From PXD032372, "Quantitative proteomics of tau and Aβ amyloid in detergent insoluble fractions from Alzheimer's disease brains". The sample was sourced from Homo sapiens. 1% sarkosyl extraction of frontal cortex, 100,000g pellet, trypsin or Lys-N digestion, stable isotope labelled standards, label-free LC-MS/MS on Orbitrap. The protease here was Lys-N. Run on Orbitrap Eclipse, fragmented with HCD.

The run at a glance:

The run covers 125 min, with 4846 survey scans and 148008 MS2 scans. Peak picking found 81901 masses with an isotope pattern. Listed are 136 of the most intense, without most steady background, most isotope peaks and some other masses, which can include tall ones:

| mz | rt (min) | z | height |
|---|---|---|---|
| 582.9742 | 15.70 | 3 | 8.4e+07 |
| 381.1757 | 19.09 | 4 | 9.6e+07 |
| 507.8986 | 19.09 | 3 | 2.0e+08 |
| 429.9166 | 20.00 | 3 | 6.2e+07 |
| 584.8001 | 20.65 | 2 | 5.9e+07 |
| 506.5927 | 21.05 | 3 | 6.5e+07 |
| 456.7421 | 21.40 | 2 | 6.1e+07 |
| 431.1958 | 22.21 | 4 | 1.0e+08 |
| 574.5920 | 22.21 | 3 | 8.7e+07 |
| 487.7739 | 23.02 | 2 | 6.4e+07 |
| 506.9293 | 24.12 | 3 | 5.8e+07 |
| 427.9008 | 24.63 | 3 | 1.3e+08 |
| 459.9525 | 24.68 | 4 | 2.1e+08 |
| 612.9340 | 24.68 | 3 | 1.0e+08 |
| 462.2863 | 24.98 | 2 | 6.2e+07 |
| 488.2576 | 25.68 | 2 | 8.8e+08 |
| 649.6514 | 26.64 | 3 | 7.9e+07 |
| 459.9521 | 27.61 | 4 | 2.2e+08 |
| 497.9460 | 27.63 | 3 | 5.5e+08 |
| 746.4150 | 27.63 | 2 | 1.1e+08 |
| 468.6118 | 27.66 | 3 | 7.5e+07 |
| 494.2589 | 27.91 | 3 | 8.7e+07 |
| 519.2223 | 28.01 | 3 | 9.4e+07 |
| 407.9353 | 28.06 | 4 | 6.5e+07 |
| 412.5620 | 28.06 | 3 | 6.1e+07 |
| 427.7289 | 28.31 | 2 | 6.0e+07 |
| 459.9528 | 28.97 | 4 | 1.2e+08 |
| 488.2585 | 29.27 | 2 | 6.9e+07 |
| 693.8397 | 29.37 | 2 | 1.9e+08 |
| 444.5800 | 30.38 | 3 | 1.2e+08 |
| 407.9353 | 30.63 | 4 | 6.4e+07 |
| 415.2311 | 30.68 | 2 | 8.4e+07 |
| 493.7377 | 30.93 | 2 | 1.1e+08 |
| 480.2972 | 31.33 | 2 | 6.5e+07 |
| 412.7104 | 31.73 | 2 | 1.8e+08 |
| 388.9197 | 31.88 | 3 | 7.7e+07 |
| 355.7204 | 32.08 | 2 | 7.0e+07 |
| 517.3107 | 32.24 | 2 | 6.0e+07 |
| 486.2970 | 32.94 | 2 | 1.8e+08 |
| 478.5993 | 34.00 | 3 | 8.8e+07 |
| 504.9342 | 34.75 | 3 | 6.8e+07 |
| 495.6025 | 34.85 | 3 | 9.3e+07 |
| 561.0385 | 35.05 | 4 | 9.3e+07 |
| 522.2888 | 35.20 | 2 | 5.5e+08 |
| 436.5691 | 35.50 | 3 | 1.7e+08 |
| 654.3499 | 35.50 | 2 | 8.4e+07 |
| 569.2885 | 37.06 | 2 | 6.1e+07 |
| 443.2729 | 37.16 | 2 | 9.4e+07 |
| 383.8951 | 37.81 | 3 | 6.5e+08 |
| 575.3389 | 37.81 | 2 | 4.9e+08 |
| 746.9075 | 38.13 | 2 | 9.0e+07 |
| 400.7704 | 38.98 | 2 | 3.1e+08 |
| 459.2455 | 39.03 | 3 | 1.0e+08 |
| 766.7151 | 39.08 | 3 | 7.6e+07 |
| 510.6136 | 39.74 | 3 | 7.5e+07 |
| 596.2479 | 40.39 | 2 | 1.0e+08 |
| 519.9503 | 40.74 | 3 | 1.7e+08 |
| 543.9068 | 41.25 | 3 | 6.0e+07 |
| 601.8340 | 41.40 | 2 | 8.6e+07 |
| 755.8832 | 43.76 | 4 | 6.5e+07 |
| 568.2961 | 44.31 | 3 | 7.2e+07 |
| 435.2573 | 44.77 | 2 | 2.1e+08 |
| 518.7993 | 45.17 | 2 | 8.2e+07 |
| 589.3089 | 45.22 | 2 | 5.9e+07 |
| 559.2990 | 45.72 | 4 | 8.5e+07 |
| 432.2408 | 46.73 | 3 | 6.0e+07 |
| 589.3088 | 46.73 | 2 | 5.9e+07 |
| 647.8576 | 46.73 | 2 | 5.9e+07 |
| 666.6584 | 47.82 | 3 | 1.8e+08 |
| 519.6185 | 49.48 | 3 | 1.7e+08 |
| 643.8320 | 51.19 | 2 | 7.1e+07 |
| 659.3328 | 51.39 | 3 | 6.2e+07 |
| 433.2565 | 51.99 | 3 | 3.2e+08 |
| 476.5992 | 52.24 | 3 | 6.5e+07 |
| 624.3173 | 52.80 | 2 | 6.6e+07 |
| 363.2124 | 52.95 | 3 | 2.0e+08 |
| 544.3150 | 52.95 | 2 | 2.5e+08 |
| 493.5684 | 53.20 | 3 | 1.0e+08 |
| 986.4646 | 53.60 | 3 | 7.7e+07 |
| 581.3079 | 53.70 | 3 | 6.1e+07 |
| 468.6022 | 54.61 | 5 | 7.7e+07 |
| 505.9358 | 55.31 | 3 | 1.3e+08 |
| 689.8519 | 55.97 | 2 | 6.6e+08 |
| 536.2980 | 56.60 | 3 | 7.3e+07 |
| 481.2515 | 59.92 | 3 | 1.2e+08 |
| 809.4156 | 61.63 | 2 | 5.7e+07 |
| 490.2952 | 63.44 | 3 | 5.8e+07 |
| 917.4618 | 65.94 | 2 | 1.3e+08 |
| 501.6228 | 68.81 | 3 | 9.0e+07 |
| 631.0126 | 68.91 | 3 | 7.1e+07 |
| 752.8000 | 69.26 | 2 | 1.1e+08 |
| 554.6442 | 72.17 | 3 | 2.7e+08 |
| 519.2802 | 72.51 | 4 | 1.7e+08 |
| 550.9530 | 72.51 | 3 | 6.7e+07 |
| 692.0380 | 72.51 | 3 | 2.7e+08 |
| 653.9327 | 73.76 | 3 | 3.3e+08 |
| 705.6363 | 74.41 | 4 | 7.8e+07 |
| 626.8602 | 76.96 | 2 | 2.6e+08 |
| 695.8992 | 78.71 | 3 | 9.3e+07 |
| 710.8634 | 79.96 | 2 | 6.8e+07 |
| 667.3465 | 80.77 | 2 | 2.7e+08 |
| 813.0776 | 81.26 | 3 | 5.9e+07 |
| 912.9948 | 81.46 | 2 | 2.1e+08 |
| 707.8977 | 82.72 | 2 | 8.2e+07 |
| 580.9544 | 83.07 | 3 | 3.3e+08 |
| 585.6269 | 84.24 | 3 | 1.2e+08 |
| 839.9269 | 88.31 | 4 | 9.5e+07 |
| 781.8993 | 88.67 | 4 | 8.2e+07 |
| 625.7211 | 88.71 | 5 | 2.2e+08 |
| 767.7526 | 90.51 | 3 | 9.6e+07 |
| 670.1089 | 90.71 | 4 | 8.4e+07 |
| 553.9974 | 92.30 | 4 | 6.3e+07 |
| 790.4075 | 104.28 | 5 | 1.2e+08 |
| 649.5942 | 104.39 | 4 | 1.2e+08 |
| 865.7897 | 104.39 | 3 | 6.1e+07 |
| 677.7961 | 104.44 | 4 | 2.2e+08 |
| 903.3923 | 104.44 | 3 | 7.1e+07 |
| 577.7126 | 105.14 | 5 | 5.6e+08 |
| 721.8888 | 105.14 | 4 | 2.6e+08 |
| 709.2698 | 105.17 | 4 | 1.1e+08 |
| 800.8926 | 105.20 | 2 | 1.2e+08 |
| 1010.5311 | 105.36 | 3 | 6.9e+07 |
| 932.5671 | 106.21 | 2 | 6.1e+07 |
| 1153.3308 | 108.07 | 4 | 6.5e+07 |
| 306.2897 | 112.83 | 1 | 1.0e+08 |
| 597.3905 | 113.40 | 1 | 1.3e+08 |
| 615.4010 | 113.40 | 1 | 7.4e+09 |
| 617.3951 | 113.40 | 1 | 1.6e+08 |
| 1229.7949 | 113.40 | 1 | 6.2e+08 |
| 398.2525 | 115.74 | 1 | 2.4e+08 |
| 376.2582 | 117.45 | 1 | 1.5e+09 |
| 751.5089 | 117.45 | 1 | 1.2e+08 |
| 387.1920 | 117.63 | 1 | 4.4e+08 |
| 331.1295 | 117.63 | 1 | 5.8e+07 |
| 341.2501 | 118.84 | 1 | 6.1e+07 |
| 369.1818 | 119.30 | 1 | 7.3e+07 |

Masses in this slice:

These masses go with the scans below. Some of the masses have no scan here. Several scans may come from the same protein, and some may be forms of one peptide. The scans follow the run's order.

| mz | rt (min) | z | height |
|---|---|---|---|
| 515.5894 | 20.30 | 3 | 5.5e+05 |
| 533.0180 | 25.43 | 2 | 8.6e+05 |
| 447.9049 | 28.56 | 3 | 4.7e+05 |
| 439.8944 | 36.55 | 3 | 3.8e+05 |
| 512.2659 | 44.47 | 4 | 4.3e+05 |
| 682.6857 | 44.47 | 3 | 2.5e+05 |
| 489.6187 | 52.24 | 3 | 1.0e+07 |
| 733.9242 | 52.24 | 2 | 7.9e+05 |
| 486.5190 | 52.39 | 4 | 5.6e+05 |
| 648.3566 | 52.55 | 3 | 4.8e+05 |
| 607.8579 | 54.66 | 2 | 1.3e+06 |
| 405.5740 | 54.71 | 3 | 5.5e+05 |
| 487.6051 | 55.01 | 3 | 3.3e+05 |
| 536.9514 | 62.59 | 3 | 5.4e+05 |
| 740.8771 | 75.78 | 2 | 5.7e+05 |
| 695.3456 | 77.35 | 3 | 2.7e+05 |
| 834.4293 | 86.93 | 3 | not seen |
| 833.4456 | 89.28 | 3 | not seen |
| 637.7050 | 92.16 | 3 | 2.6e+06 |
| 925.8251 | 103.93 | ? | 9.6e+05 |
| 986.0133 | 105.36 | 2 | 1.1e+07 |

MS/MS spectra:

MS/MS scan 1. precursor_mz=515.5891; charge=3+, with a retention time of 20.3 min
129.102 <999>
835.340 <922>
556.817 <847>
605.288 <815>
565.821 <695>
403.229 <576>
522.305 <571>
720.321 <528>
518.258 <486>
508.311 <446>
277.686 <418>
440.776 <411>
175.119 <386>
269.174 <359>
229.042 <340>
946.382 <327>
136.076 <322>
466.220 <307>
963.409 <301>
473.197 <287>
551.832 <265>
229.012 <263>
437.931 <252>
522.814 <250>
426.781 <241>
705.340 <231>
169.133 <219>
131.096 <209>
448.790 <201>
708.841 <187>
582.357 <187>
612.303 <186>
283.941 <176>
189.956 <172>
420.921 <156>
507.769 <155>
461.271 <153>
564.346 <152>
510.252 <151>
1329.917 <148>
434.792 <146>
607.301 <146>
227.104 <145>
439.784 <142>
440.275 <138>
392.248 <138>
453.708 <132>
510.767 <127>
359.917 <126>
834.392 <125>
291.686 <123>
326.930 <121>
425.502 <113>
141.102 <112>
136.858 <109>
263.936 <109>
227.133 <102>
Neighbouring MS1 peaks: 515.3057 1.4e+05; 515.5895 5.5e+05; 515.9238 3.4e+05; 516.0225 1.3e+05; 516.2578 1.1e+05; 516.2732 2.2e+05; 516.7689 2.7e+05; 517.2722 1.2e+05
Top hit: KKEPVQDDSDLDR, probability 99%
Source protein: Cytoplasmic dynein 1 intermediate chain 1 (DYNC1I1, O14576)
Peak identities:
| m/z | ion |
|---|---|
| 129.102 | b2²⁺ |
| 175.119 | y1 |
| 291.686 | b5²⁺ |
| 403.229 | y3 |
| 473.197 | y8-H2O²⁺ |
| 518.258 | y4 |
| 564.346 | b5-H2O |
| 582.357 | b5 |
| 605.288 | y5 |
| 708.841 | y12²⁺ |
| 720.321 | y6 |
| 835.340 | y7 |
| 946.382 | y8-NH3 |
| 963.409 | y8 |

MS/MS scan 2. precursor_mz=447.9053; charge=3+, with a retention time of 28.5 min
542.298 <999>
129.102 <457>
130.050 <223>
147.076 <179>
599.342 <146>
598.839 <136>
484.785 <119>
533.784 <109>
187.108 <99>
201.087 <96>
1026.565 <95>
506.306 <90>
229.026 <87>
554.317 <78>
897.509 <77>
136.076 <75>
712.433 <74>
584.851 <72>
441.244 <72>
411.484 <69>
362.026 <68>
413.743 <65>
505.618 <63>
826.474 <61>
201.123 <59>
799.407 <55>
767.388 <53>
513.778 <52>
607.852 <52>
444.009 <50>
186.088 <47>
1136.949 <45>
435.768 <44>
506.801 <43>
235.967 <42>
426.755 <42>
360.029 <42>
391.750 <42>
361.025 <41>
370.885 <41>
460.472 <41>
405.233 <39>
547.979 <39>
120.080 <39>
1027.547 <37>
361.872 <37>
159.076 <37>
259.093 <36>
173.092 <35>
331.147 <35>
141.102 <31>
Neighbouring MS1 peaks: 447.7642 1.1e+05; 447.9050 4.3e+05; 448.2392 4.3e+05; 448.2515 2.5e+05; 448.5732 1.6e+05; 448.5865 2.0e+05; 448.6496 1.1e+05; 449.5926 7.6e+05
Top hit: KVKGADINAEEAP, probability 90%
Source protein: Calcium/calmodulin-dependent protein kinase type IV (CAMK4, Q16566)
Peak identities:
| m/z | ion |
|---|---|
| 187.108 | y2 |
| 405.233 | b8-NH3²⁺ |
| 413.743 | b8²⁺ |
| 513.778 | b10²⁺ |
| 599.342 | b6 |
| 712.433 | b7 |
| 826.474 | b8 |
| 897.509 | b9 |
| 1026.565 | b10 |

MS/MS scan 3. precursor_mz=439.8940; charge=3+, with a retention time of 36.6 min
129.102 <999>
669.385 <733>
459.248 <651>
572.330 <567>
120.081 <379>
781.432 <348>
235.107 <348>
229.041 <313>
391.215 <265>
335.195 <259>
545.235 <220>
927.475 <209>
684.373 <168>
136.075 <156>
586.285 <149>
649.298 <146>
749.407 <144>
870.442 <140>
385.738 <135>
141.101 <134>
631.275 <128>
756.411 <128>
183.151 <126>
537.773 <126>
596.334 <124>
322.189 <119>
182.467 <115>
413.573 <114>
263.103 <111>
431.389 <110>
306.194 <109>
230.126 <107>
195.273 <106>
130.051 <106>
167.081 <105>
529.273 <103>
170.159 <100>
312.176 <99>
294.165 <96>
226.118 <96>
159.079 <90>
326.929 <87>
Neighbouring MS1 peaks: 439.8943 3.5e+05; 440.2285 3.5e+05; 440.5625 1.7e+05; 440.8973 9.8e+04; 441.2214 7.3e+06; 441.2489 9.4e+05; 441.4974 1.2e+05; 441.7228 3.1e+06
Top hit: KDFGNSPLHRF, probability 99%
Source protein: Polypyrimidine tract-binding protein 2 (PTBP2, Q9UKA9)
Peak identities:
| m/z | ion |
|---|---|
| 120.081 | Imm-F |
| 226.118 | b2-H2O |
| 230.126 | y3²⁺ |
| 235.107 | internal-DF-CO |
| 263.103 | internal-DF |
| 294.165 | internal-HR |
| 322.189 | y2 |
| 335.195 | y5²⁺ |
| 459.248 | y3 |
| 529.273 | y9-NH3²⁺ |
| 537.773 | y9²⁺ |
| 545.235 | b5-NH3 |
| 572.330 | y4 |
| 586.285 | y10-H2O²⁺ |
| 631.275 | b6-H2O |
| 649.298 | b6 |
| 669.385 | y5 |
| 756.411 | y6 |
| 870.442 | y7 |
| 927.475 | y8 |

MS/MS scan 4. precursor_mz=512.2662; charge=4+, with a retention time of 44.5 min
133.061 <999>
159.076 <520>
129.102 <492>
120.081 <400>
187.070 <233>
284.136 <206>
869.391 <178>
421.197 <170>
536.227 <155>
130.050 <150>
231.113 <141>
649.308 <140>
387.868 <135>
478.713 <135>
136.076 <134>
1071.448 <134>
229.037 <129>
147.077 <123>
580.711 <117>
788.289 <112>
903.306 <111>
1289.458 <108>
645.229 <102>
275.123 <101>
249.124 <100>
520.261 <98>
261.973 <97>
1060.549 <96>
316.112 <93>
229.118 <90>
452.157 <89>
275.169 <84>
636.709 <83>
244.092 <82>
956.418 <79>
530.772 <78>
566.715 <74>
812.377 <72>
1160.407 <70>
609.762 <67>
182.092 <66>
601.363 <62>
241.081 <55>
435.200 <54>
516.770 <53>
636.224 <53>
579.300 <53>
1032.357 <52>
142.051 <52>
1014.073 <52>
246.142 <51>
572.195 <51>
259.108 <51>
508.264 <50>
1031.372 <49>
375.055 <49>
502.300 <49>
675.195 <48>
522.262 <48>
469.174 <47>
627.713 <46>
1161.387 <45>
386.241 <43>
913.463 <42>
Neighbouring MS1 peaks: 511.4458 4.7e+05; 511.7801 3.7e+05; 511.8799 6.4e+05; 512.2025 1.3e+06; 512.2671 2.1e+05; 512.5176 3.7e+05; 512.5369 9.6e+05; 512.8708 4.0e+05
Top hit: KLDEKNNAFPC[Carbamidomethyl]QVNIKQ, probability 90%
Source protein: Anillin (ANLN, Q9NQW6)
Peak identities:
| m/z | ion |
|---|---|
| 120.081 | Imm-F |
| 130.050 | y1-NH3 |
| 147.077 | y1 |
| 275.169 | y2 |
| 502.300 | y4 |
| 522.262 | b9-NH3²⁺ |
| 530.772 | b9²⁺ |
| 579.300 | b10²⁺ |
| 601.363 | y5 |
| 913.463 | b8 |
| 1060.549 | b9 |

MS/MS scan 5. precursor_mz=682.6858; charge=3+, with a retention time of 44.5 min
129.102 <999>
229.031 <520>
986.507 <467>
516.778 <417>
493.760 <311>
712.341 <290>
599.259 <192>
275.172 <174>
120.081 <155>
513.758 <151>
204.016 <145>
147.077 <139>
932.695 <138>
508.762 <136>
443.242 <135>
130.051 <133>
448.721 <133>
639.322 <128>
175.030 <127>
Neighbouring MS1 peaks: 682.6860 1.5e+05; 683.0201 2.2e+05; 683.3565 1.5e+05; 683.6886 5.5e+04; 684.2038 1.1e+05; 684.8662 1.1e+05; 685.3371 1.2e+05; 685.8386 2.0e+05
Top hit: KLDEKNNAFPC[Carbamidomethyl]QVNIKQ, probability 60%; else something else, probability 40%
Source protein: Anillin (ANLN, Q9NQW6), if the peptide is right
Peak identities:
| m/z | ion |
|---|---|
| 120.081 | Imm-F |
| 130.051 | y1-NH3 |
| 147.077 | y1 |
| 275.172 | y2 |
| 448.721 | b8-NH3²⁺ |
| 493.760 | y8²⁺ |
| 599.259 | internal-PC[Carbamidomethyl]QVN |
| 712.341 | internal-PC[Carbamidomethyl]QVNI |
| 986.507 | y8 |

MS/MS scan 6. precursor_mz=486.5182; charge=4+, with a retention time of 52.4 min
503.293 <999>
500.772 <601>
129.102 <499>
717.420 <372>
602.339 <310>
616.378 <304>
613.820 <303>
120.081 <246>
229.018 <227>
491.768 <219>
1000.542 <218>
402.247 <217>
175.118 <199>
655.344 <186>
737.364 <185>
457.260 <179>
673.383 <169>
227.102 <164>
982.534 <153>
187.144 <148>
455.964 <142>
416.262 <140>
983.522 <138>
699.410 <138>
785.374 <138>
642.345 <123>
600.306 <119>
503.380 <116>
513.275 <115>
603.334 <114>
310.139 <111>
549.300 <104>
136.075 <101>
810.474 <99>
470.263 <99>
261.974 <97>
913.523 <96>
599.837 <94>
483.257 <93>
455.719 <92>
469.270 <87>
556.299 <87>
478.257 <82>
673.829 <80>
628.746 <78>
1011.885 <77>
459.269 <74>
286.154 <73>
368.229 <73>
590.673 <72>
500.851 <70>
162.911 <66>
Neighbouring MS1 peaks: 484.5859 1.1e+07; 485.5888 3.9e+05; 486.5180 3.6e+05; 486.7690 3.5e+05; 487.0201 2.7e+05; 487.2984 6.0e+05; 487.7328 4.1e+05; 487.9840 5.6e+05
Top hit: KLRLESEGSPETLTNLR, probability 99%
Source protein: Very-long-chain (3R)-3-hydroxyacyl-CoA dehydratase 3 (HACD3, Q9P035)
Peak identities:
| m/z | ion |
|---|---|
| 175.118 | y1 |
| 227.102 | internal-PE |
| 402.247 | y3 |
| 457.260 | b8²⁺ |
| 491.768 | b9-H2O²⁺ |
| 500.772 | b9²⁺ |
| 503.293 | y4 |
| 549.300 | b10²⁺ |
| 600.306 | y11-NH3²⁺ |
| 613.820 | b11²⁺ |
| 616.378 | y5 |
| 655.344 | b12-H2O²⁺ |
| 699.410 | y6-H2O |
| 717.420 | y6 |
| 982.534 | b9-H2O |
| 983.522 | b9-NH3 |
| 1000.542 | b9 |

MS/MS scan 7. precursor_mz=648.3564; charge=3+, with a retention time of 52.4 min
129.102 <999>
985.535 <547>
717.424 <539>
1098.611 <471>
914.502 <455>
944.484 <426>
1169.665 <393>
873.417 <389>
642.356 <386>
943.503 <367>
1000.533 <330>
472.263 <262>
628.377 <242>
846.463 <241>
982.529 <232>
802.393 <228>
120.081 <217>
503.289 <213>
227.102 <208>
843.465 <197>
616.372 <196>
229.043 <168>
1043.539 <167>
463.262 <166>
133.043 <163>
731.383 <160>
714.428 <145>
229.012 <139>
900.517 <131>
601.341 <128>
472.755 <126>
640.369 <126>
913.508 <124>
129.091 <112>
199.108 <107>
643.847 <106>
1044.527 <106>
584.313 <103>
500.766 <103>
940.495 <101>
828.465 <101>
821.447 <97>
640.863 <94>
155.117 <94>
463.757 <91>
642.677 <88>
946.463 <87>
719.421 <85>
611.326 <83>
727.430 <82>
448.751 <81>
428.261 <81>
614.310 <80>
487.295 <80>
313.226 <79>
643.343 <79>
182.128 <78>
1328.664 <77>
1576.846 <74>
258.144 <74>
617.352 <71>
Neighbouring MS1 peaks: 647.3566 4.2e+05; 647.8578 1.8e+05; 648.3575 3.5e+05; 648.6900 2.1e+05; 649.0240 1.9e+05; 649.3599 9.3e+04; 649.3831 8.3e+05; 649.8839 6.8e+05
The same neutral mass as scan 6, at another charge and at about the same time. Shared peaks include scan 6's b9, b9²⁺, y4, y5 and y6.
Top hit: KLRLESEGSPETLTNLR, probability 90%
Source protein: Very-long-chain (3R)-3-hydroxyacyl-CoA dehydratase 3 (HACD3, Q9P035)
Peak identities:
| m/z | ion |
|---|---|
| 448.751 | b8-NH3²⁺ |
| 463.262 | y8-H2O²⁺ |
| 463.757 | y8-NH3²⁺ |
| 472.263 | y8²⁺ |
| 500.766 | b9²⁺ |
| 503.289 | y4 |
| 616.372 | y5 |
| 642.356 | precursor-H2O³⁺ |
| 642.677 | precursor-NH3³⁺ |
| 717.424 | y6 |
| 727.430 | b6 |
| 828.465 | y7-H2O |
| 846.463 | y7 |
| 913.508 | b8 |
| 943.503 | y8 |
| 982.529 | b9-H2O |
| 1000.533 | b9 |

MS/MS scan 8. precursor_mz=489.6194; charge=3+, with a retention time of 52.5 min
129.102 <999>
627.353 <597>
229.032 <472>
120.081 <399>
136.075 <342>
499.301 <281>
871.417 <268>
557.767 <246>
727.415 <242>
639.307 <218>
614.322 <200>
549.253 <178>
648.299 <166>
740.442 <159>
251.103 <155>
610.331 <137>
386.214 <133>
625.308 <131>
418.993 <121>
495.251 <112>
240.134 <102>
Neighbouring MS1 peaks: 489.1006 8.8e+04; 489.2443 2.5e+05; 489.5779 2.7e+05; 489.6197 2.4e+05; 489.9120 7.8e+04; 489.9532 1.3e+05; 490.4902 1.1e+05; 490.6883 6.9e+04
Top hit: KNNTVGLIQLNRP, probability 90%
Source protein: Enoyl-CoA hydratase, mitochondrial (ECHS1, P30084)
Peak identities:
| m/z | ion |
|---|---|
| 386.214 | y3 |
| 499.301 | y4 |
| 610.331 | y5-NH3 |
| 614.322 | b6 |
| 627.353 | y5 |
| 727.415 | b7 |
| 740.442 | y6 |

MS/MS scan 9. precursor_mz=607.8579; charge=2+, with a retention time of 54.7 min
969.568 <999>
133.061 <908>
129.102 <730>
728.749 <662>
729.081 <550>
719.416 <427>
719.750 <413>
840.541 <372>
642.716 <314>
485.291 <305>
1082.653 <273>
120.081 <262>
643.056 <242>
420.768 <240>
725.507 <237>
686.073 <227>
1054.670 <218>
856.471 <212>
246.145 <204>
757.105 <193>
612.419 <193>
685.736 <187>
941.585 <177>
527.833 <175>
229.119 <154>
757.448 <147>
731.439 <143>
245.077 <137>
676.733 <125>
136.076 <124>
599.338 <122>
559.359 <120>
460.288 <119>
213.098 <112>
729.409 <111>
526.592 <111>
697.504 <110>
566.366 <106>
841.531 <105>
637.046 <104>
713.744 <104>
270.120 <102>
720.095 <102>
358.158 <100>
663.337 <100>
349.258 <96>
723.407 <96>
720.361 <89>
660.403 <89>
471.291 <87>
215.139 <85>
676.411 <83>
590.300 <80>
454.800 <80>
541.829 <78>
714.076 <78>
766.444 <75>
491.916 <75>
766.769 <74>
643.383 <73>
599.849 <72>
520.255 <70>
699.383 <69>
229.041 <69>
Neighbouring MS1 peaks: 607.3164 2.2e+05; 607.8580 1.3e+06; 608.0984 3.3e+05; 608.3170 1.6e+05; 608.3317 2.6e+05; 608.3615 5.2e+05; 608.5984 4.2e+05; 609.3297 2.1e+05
Top hit: KRTLLIDELN, probability 99%
Source protein: Anillin (ANLN, Q9NQW6)
Peak identities:
| m/z | ion |
|---|---|
| 133.061 | y1 |
| 229.119 | y2-NH3 |
| 246.145 | y2 |
| 358.158 | y3-NH3 |
| 420.768 | b7²⁺ |
| 485.291 | b8²⁺ |
| 541.829 | b9²⁺ |
| 599.338 | precursor-NH3²⁺ |
| 612.419 | b5 |
| 697.504 | a6 |
| 725.507 | b6 |
| 840.541 | b7 |
| 969.568 | b8 |
| 1082.653 | b9 |

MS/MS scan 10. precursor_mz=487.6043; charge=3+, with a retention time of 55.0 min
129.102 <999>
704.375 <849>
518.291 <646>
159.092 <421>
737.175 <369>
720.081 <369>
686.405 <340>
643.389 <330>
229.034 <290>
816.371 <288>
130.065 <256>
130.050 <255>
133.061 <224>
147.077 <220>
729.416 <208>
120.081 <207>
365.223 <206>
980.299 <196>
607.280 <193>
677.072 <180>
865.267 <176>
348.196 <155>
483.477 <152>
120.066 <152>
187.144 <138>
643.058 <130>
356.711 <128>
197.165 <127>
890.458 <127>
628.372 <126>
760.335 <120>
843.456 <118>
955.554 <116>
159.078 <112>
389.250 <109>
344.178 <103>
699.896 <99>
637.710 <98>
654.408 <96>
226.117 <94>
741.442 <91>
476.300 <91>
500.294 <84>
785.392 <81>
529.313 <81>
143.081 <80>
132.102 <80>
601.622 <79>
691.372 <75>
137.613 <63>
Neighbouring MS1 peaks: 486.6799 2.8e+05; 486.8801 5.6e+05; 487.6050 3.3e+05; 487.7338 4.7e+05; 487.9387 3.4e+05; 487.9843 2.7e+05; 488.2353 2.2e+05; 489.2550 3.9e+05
Top hit: KKVSQWWERLT, probability 99%
Source protein: Very-long-chain (3R)-3-hydroxyacyl-CoA dehydratase 3 (HACD3, Q9P035)
Peak identities:
| m/z | ion |
|---|---|
| 120.066 | y1 |
| 129.102 | b2²⁺ |
| 159.092 | Imm-W |
| 344.178 | y5-NH3²⁺ |
| 389.250 | y3 |
| 518.291 | y4 |
| 704.375 | y5 |
| 890.458 | y6 |

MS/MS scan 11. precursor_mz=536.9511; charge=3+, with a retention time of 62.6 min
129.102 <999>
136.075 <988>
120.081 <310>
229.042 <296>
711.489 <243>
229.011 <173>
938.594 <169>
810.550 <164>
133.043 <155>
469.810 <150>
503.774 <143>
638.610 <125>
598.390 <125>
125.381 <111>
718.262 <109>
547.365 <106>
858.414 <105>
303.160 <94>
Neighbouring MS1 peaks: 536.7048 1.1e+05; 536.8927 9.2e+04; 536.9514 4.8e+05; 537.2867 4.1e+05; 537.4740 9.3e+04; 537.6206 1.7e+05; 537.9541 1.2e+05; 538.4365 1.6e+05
Top hit: KKLLDLVQQSC[Carbamidomethyl]NY, probability 90%
Source protein: NHP2-like protein 1 (SNU13, P55769)
Peak identities:
| m/z | ion |
|---|---|
| 129.102 | b2²⁺ |
| 133.043 | Imm-C(cam) |
| 136.075 | Imm-Y |
| 469.810 | b8²⁺ |
| 598.390 | b5 |
| 711.489 | b6 |
| 810.550 | b7 |
| 938.594 | b8 |

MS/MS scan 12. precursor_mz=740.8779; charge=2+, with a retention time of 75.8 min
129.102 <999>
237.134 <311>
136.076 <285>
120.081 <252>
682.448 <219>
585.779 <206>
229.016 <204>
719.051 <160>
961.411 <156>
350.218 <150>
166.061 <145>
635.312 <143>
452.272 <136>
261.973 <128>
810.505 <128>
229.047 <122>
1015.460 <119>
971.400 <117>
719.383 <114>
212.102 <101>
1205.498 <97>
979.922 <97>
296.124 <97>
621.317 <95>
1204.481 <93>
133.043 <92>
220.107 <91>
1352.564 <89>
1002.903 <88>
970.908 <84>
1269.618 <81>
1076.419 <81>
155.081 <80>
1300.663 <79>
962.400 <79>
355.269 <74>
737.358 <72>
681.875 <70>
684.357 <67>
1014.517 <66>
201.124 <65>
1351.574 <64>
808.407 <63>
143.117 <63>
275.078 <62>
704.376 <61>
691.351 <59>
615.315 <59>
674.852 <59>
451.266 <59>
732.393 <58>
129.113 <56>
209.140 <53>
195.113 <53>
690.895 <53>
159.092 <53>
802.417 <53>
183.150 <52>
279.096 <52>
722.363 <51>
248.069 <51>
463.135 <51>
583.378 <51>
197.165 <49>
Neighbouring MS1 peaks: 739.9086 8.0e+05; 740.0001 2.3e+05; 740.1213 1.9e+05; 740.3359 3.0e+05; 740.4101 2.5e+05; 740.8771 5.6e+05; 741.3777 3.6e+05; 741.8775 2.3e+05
Top hit: KLLDLVQQSC[Carbamidomethyl]NY, probability 90%
Source protein: NHP2-like protein 1 (SNU13, P55769)
Peak identities:
| m/z | ion |
|---|---|
| 133.043 | Imm-C(cam) |
| 136.076 | Imm-Y |
| 279.096 | y2-NH3 |
| 296.124 | y2 |
| 355.269 | b3 |
| 583.378 | b5 |
| 682.448 | b6 |
| 810.505 | b7 |

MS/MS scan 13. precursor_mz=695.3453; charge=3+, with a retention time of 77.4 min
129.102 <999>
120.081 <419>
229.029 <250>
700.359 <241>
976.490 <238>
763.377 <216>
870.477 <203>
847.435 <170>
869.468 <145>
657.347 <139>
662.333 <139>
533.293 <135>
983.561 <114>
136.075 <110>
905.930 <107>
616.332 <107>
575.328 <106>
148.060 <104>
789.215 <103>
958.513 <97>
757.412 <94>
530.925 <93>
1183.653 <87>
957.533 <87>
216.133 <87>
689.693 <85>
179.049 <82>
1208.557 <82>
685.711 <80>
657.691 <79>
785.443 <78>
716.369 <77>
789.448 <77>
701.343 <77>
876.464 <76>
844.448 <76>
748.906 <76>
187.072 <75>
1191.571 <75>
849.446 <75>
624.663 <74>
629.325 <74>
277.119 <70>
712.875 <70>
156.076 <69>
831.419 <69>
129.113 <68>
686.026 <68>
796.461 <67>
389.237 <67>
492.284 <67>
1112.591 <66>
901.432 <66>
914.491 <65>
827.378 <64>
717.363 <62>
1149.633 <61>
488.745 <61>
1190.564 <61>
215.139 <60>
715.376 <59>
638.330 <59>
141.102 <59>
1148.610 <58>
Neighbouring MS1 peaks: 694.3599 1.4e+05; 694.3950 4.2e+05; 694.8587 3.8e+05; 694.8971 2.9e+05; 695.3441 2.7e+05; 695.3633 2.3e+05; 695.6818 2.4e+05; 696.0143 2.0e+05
Top hit: KESVNAAFEMTLTEGSKLE, probability 99%
Source protein: Enoyl-CoA hydratase, mitochondrial (ECHS1, P30084)
Peak identities:
| m/z | ion |
|---|---|
| 120.081 | Imm-F |
| 148.060 | y1 |
| 389.237 | y3 |
| 488.745 | b9²⁺ |
| 533.293 | y5 |
| 629.325 | b6 |
| 662.333 | y6 |
| 700.359 | b7 |
| 763.377 | y7 |
| 847.435 | b8 |
| 876.464 | y8 |
| 1190.564 | b11-H2O |
| 1191.571 | b11-H2O isotope |
| 1208.557 | b11 |

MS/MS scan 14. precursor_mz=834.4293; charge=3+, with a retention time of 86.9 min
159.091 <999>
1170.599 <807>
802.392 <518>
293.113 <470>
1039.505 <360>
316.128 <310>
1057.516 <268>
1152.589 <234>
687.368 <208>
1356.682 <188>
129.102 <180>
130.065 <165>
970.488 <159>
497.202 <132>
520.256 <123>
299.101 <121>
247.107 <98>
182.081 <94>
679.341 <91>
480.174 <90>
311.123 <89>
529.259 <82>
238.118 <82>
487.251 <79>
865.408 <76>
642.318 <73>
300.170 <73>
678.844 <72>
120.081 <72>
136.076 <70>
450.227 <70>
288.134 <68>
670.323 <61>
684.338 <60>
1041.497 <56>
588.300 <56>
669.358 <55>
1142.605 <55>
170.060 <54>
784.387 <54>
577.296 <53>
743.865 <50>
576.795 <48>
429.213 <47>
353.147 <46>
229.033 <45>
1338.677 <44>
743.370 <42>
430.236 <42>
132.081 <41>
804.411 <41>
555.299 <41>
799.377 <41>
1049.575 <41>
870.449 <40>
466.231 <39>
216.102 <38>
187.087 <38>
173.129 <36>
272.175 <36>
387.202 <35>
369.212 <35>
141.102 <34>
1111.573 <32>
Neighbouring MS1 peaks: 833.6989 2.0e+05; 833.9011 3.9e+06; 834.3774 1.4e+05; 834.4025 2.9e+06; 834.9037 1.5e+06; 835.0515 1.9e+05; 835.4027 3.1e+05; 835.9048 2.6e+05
Top hit: SFPPVNTLVESWKSHGDLSSRR at M+2, probability 15%; else KDKDPVVVC[Carbamidomethyl]EGTGRAADLLAFTH at M+2, probability 15%; else something else, probability 70%
Peak identities, assuming the first:
| m/z | ion |
|---|---|
| 120.081 | Imm-F |
| 159.091 | Imm-W |
| 387.202 | y7-NH3²⁺ |
| 429.213 | b4 |
| 642.318 | b6 |
| 743.370 | b7 |
| 870.449 | y15-NH3²⁺ |
| 1142.605 | y10 |

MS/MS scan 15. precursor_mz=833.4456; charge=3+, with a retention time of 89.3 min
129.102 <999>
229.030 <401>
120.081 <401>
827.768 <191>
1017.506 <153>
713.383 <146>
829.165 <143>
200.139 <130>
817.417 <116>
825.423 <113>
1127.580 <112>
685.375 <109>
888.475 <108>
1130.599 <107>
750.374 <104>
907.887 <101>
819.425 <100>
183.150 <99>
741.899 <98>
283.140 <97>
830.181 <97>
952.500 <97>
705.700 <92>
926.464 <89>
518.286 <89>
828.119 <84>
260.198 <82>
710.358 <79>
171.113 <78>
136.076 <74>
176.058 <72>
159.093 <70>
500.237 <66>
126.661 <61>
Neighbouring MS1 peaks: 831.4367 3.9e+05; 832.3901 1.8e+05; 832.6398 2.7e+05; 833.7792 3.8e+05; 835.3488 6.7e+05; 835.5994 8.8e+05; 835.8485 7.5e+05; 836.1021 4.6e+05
Top hit: KAVEDGIKVADLELEEGLAEEKL, probability 90%
Source protein: Calcium/calmodulin-dependent protein kinase type IV (CAMK4, Q16566)
Peak identities:
| m/z | ion |
|---|---|
| 200.139 | b2 |
| 260.198 | y2 |
| 518.286 | y4 |
| 685.375 | y6-NH3 |
| 713.383 | b7 |
| 827.768 | precursor-NH3³⁺ |
| 888.475 | y8 |
| 1017.506 | y9 |
| 1130.599 | y10 |

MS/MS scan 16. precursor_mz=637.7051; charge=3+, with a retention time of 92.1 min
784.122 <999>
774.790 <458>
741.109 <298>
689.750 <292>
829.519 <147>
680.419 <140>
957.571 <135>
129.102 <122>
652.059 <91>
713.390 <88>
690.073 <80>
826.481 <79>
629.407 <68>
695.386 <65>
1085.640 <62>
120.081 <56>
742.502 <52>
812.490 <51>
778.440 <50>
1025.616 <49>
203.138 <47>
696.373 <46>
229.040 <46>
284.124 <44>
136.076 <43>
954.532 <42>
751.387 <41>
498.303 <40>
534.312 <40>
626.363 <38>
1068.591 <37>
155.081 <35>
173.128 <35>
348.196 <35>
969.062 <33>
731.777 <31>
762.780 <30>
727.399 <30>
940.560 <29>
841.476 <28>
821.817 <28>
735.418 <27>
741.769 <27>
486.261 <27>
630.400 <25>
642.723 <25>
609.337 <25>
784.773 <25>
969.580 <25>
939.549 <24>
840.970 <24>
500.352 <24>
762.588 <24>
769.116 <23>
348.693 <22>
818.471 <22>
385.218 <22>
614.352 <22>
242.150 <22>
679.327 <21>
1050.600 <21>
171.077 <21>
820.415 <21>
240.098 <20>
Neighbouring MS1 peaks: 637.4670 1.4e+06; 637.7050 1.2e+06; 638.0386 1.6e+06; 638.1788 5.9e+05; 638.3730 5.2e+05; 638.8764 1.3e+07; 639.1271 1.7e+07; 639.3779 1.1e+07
Top hit: KQQIQSIQQSIERLLV, probability 99%
Source protein: NHP2-like protein 1 (SNU13, P55769)
Peak identities:
| m/z | ion |
|---|---|
| 120.081 | b2-H2O²⁺ |
| 348.196 | b6-H2O²⁺ |
| 348.693 | b6-NH3²⁺ |
| 385.218 | b3 |
| 498.303 | b4 |
| 500.352 | y4 |
| 534.312 | y9-H2O²⁺ |
| 609.337 | b5-NH3 |
| 626.363 | b5 |
| 629.407 | y5 |
| 695.386 | b6-H2O |
| 696.373 | b6-NH3 |
| 713.390 | b6 |
| 812.490 | y7-NH3 |
| 826.481 | b7 |
| 829.519 | y7 |
| 840.970 | b14²⁺ |
| 841.476 | b14²⁺ isotope |
| 939.549 | y8-H2O |
| 940.560 | y8-NH3 |
| 954.532 | b8 |
| 957.571 | y8 |
| 1068.591 | y9-NH3 |
| 1085.640 | y9 |

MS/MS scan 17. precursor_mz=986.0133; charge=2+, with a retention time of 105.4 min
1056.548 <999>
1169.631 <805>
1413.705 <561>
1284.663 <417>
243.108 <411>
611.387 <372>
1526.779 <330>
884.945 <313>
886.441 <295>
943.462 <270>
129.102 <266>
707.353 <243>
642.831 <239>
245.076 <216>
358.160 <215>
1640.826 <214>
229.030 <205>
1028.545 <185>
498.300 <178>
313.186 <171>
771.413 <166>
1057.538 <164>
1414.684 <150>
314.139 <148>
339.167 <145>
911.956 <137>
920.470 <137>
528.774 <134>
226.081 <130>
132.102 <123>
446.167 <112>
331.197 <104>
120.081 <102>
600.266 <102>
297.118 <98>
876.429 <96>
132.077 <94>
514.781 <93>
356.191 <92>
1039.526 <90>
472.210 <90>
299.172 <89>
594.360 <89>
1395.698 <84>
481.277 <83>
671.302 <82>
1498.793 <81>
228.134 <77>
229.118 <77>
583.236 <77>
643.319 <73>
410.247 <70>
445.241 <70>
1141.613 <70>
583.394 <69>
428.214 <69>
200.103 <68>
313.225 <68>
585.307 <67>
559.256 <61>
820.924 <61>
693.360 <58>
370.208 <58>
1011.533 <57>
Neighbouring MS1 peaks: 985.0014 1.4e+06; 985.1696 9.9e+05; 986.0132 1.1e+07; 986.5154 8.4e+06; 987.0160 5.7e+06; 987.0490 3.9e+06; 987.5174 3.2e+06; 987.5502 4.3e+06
Top hit: KALNALC[Carbamidomethyl]DGLIDELNQAL, probability 99%
Source protein: Enoyl-CoA hydratase, mitochondrial (ECHS1, P30084)
Peak identities:
| m/z | ion |
|---|---|
| 132.102 | y1 |
| 200.103 | internal-QA |
| 228.134 | internal-LN |
| 229.118 | internal-ID |
| 243.108 | internal-NQ |
| 245.076 | internal-DE |
| 299.172 | internal-ALN |
| 313.186 | y3-H2O |
| 313.225 | b3 |
| 331.197 | y3 |
| 356.191 | internal-LNQ |
| 358.160 | internal-IDE |
| 370.208 | internal-ALNA |
| 410.247 | b4-NH3 |
| 428.214 | y4-NH3 |
| 445.241 | y4 |
| 446.167 | internal-LC[Carbamidomethyl]DG |
| 481.277 | b5-NH3 |
| 498.300 | b5 |
| 528.774 | b10²⁺ |
| 583.394 | a6 |
| 594.360 | b6-NH3 |
| 611.387 | b6 |
| 642.831 | b12²⁺ |
| 707.353 | b13²⁺ |
| 771.413 | b7 |
| 820.924 | b15²⁺ |
| 876.429 | b16-NH3²⁺ |
| 884.945 | b16²⁺ |
| 886.441 | b8 |
| 911.956 | b17-NH3²⁺ |
| 920.470 | b17²⁺ |
| 943.462 | b9 |
| 1011.533 | y9-NH3 |
| 1028.545 | y9 |
| 1039.526 | b10-NH3 |
| 1056.548 | b10 |
| 1169.631 | b11 |
| 1284.663 | b12 |
| 1395.698 | b13-H2O |
| 1413.705 | b13 |
| 1498.793 | a14 |
| 1526.779 | b14 |
| 1640.826 | b15 |

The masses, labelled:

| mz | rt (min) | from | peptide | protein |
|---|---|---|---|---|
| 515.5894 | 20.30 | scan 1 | KKEPVQDDSDLDR | DYNC1I1 |
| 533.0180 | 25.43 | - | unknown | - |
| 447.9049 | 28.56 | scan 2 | KVKGADINAEEAP | CAMK4 |
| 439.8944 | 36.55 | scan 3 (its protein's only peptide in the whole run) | KDFGNSPLHRF | PTBP2 (rests on one peptide) |
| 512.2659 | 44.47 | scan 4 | KLDEKNNAFPC[Carbamidomethyl]QVNIKQ | ANLN |
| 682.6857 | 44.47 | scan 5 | KLDEKNNAFPC[Carbamidomethyl]QVNIKQ (uncertain) | ANLN, if the peptide is right |
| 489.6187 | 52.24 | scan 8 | KNNTVGLIQLNRP | ECHS1 |
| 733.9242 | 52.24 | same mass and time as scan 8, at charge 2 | KNNTVGLIQLNRP | ECHS1 |
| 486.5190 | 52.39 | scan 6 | KLRLESEGSPETLTNLR | HACD3 |
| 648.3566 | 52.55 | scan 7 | KLRLESEGSPETLTNLR | HACD3 |
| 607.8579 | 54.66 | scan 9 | KRTLLIDELN | ANLN |
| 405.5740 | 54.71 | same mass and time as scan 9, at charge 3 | KRTLLIDELN | ANLN |
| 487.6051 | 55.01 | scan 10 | KKVSQWWERLT | HACD3 |
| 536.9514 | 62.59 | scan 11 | KKLLDLVQQSC[Carbamidomethyl]NY | SNU13 |
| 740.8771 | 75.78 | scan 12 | KLLDLVQQSC[Carbamidomethyl]NY | SNU13 |
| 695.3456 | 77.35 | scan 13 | KESVNAAFEMTLTEGSKLE | ECHS1 |
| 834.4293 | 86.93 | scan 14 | SFPPVNTLVESWKSHGDLSSRR at M+2 (only a guess) | - |
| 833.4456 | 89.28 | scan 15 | KAVEDGIKVADLELEEGLAEEKL | CAMK4 |
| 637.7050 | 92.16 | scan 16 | KQQIQSIQQSIERLLV | SNU13 |
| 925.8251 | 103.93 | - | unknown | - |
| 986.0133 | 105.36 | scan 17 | KALNALC[Carbamidomethyl]DGLIDELNQAL | ECHS1 |

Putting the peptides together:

- Scans 2 and 15: 2 peptides of Calcium/calmodulin-dependent protein kinase type IV (CAMK4, Q16566). These scans cover residues 402-414 and 419-441 of its 473 residues.
- Scans 4 and 9: 2 peptides of Anillin (ANLN, Q9NQW6). These scans cover residues 702-718 and 769-778 of its 1124 residues. Scan 5 may belong here too.
- Scans 6, 7 and 10: 2 peptides of Very-long-chain (3R)-3-hydroxyacyl-CoA dehydratase 3 (HACD3, Q9P035). These scans cover residues 84-94 and 130-146 of its 362 residues.
- Scans 8, 13 and 17: 3 peptides of Enoyl-CoA hydratase, mitochondrial (ECHS1, P30084). These scans cover residues 43-73 and 241-259 of its 290 residues.
- Scans 11, 12 and 16: 3 peptides of NHP2-like protein 1 (SNU13, P55769). These scans cover residues 20-32 and 113-128 of its 128 residues.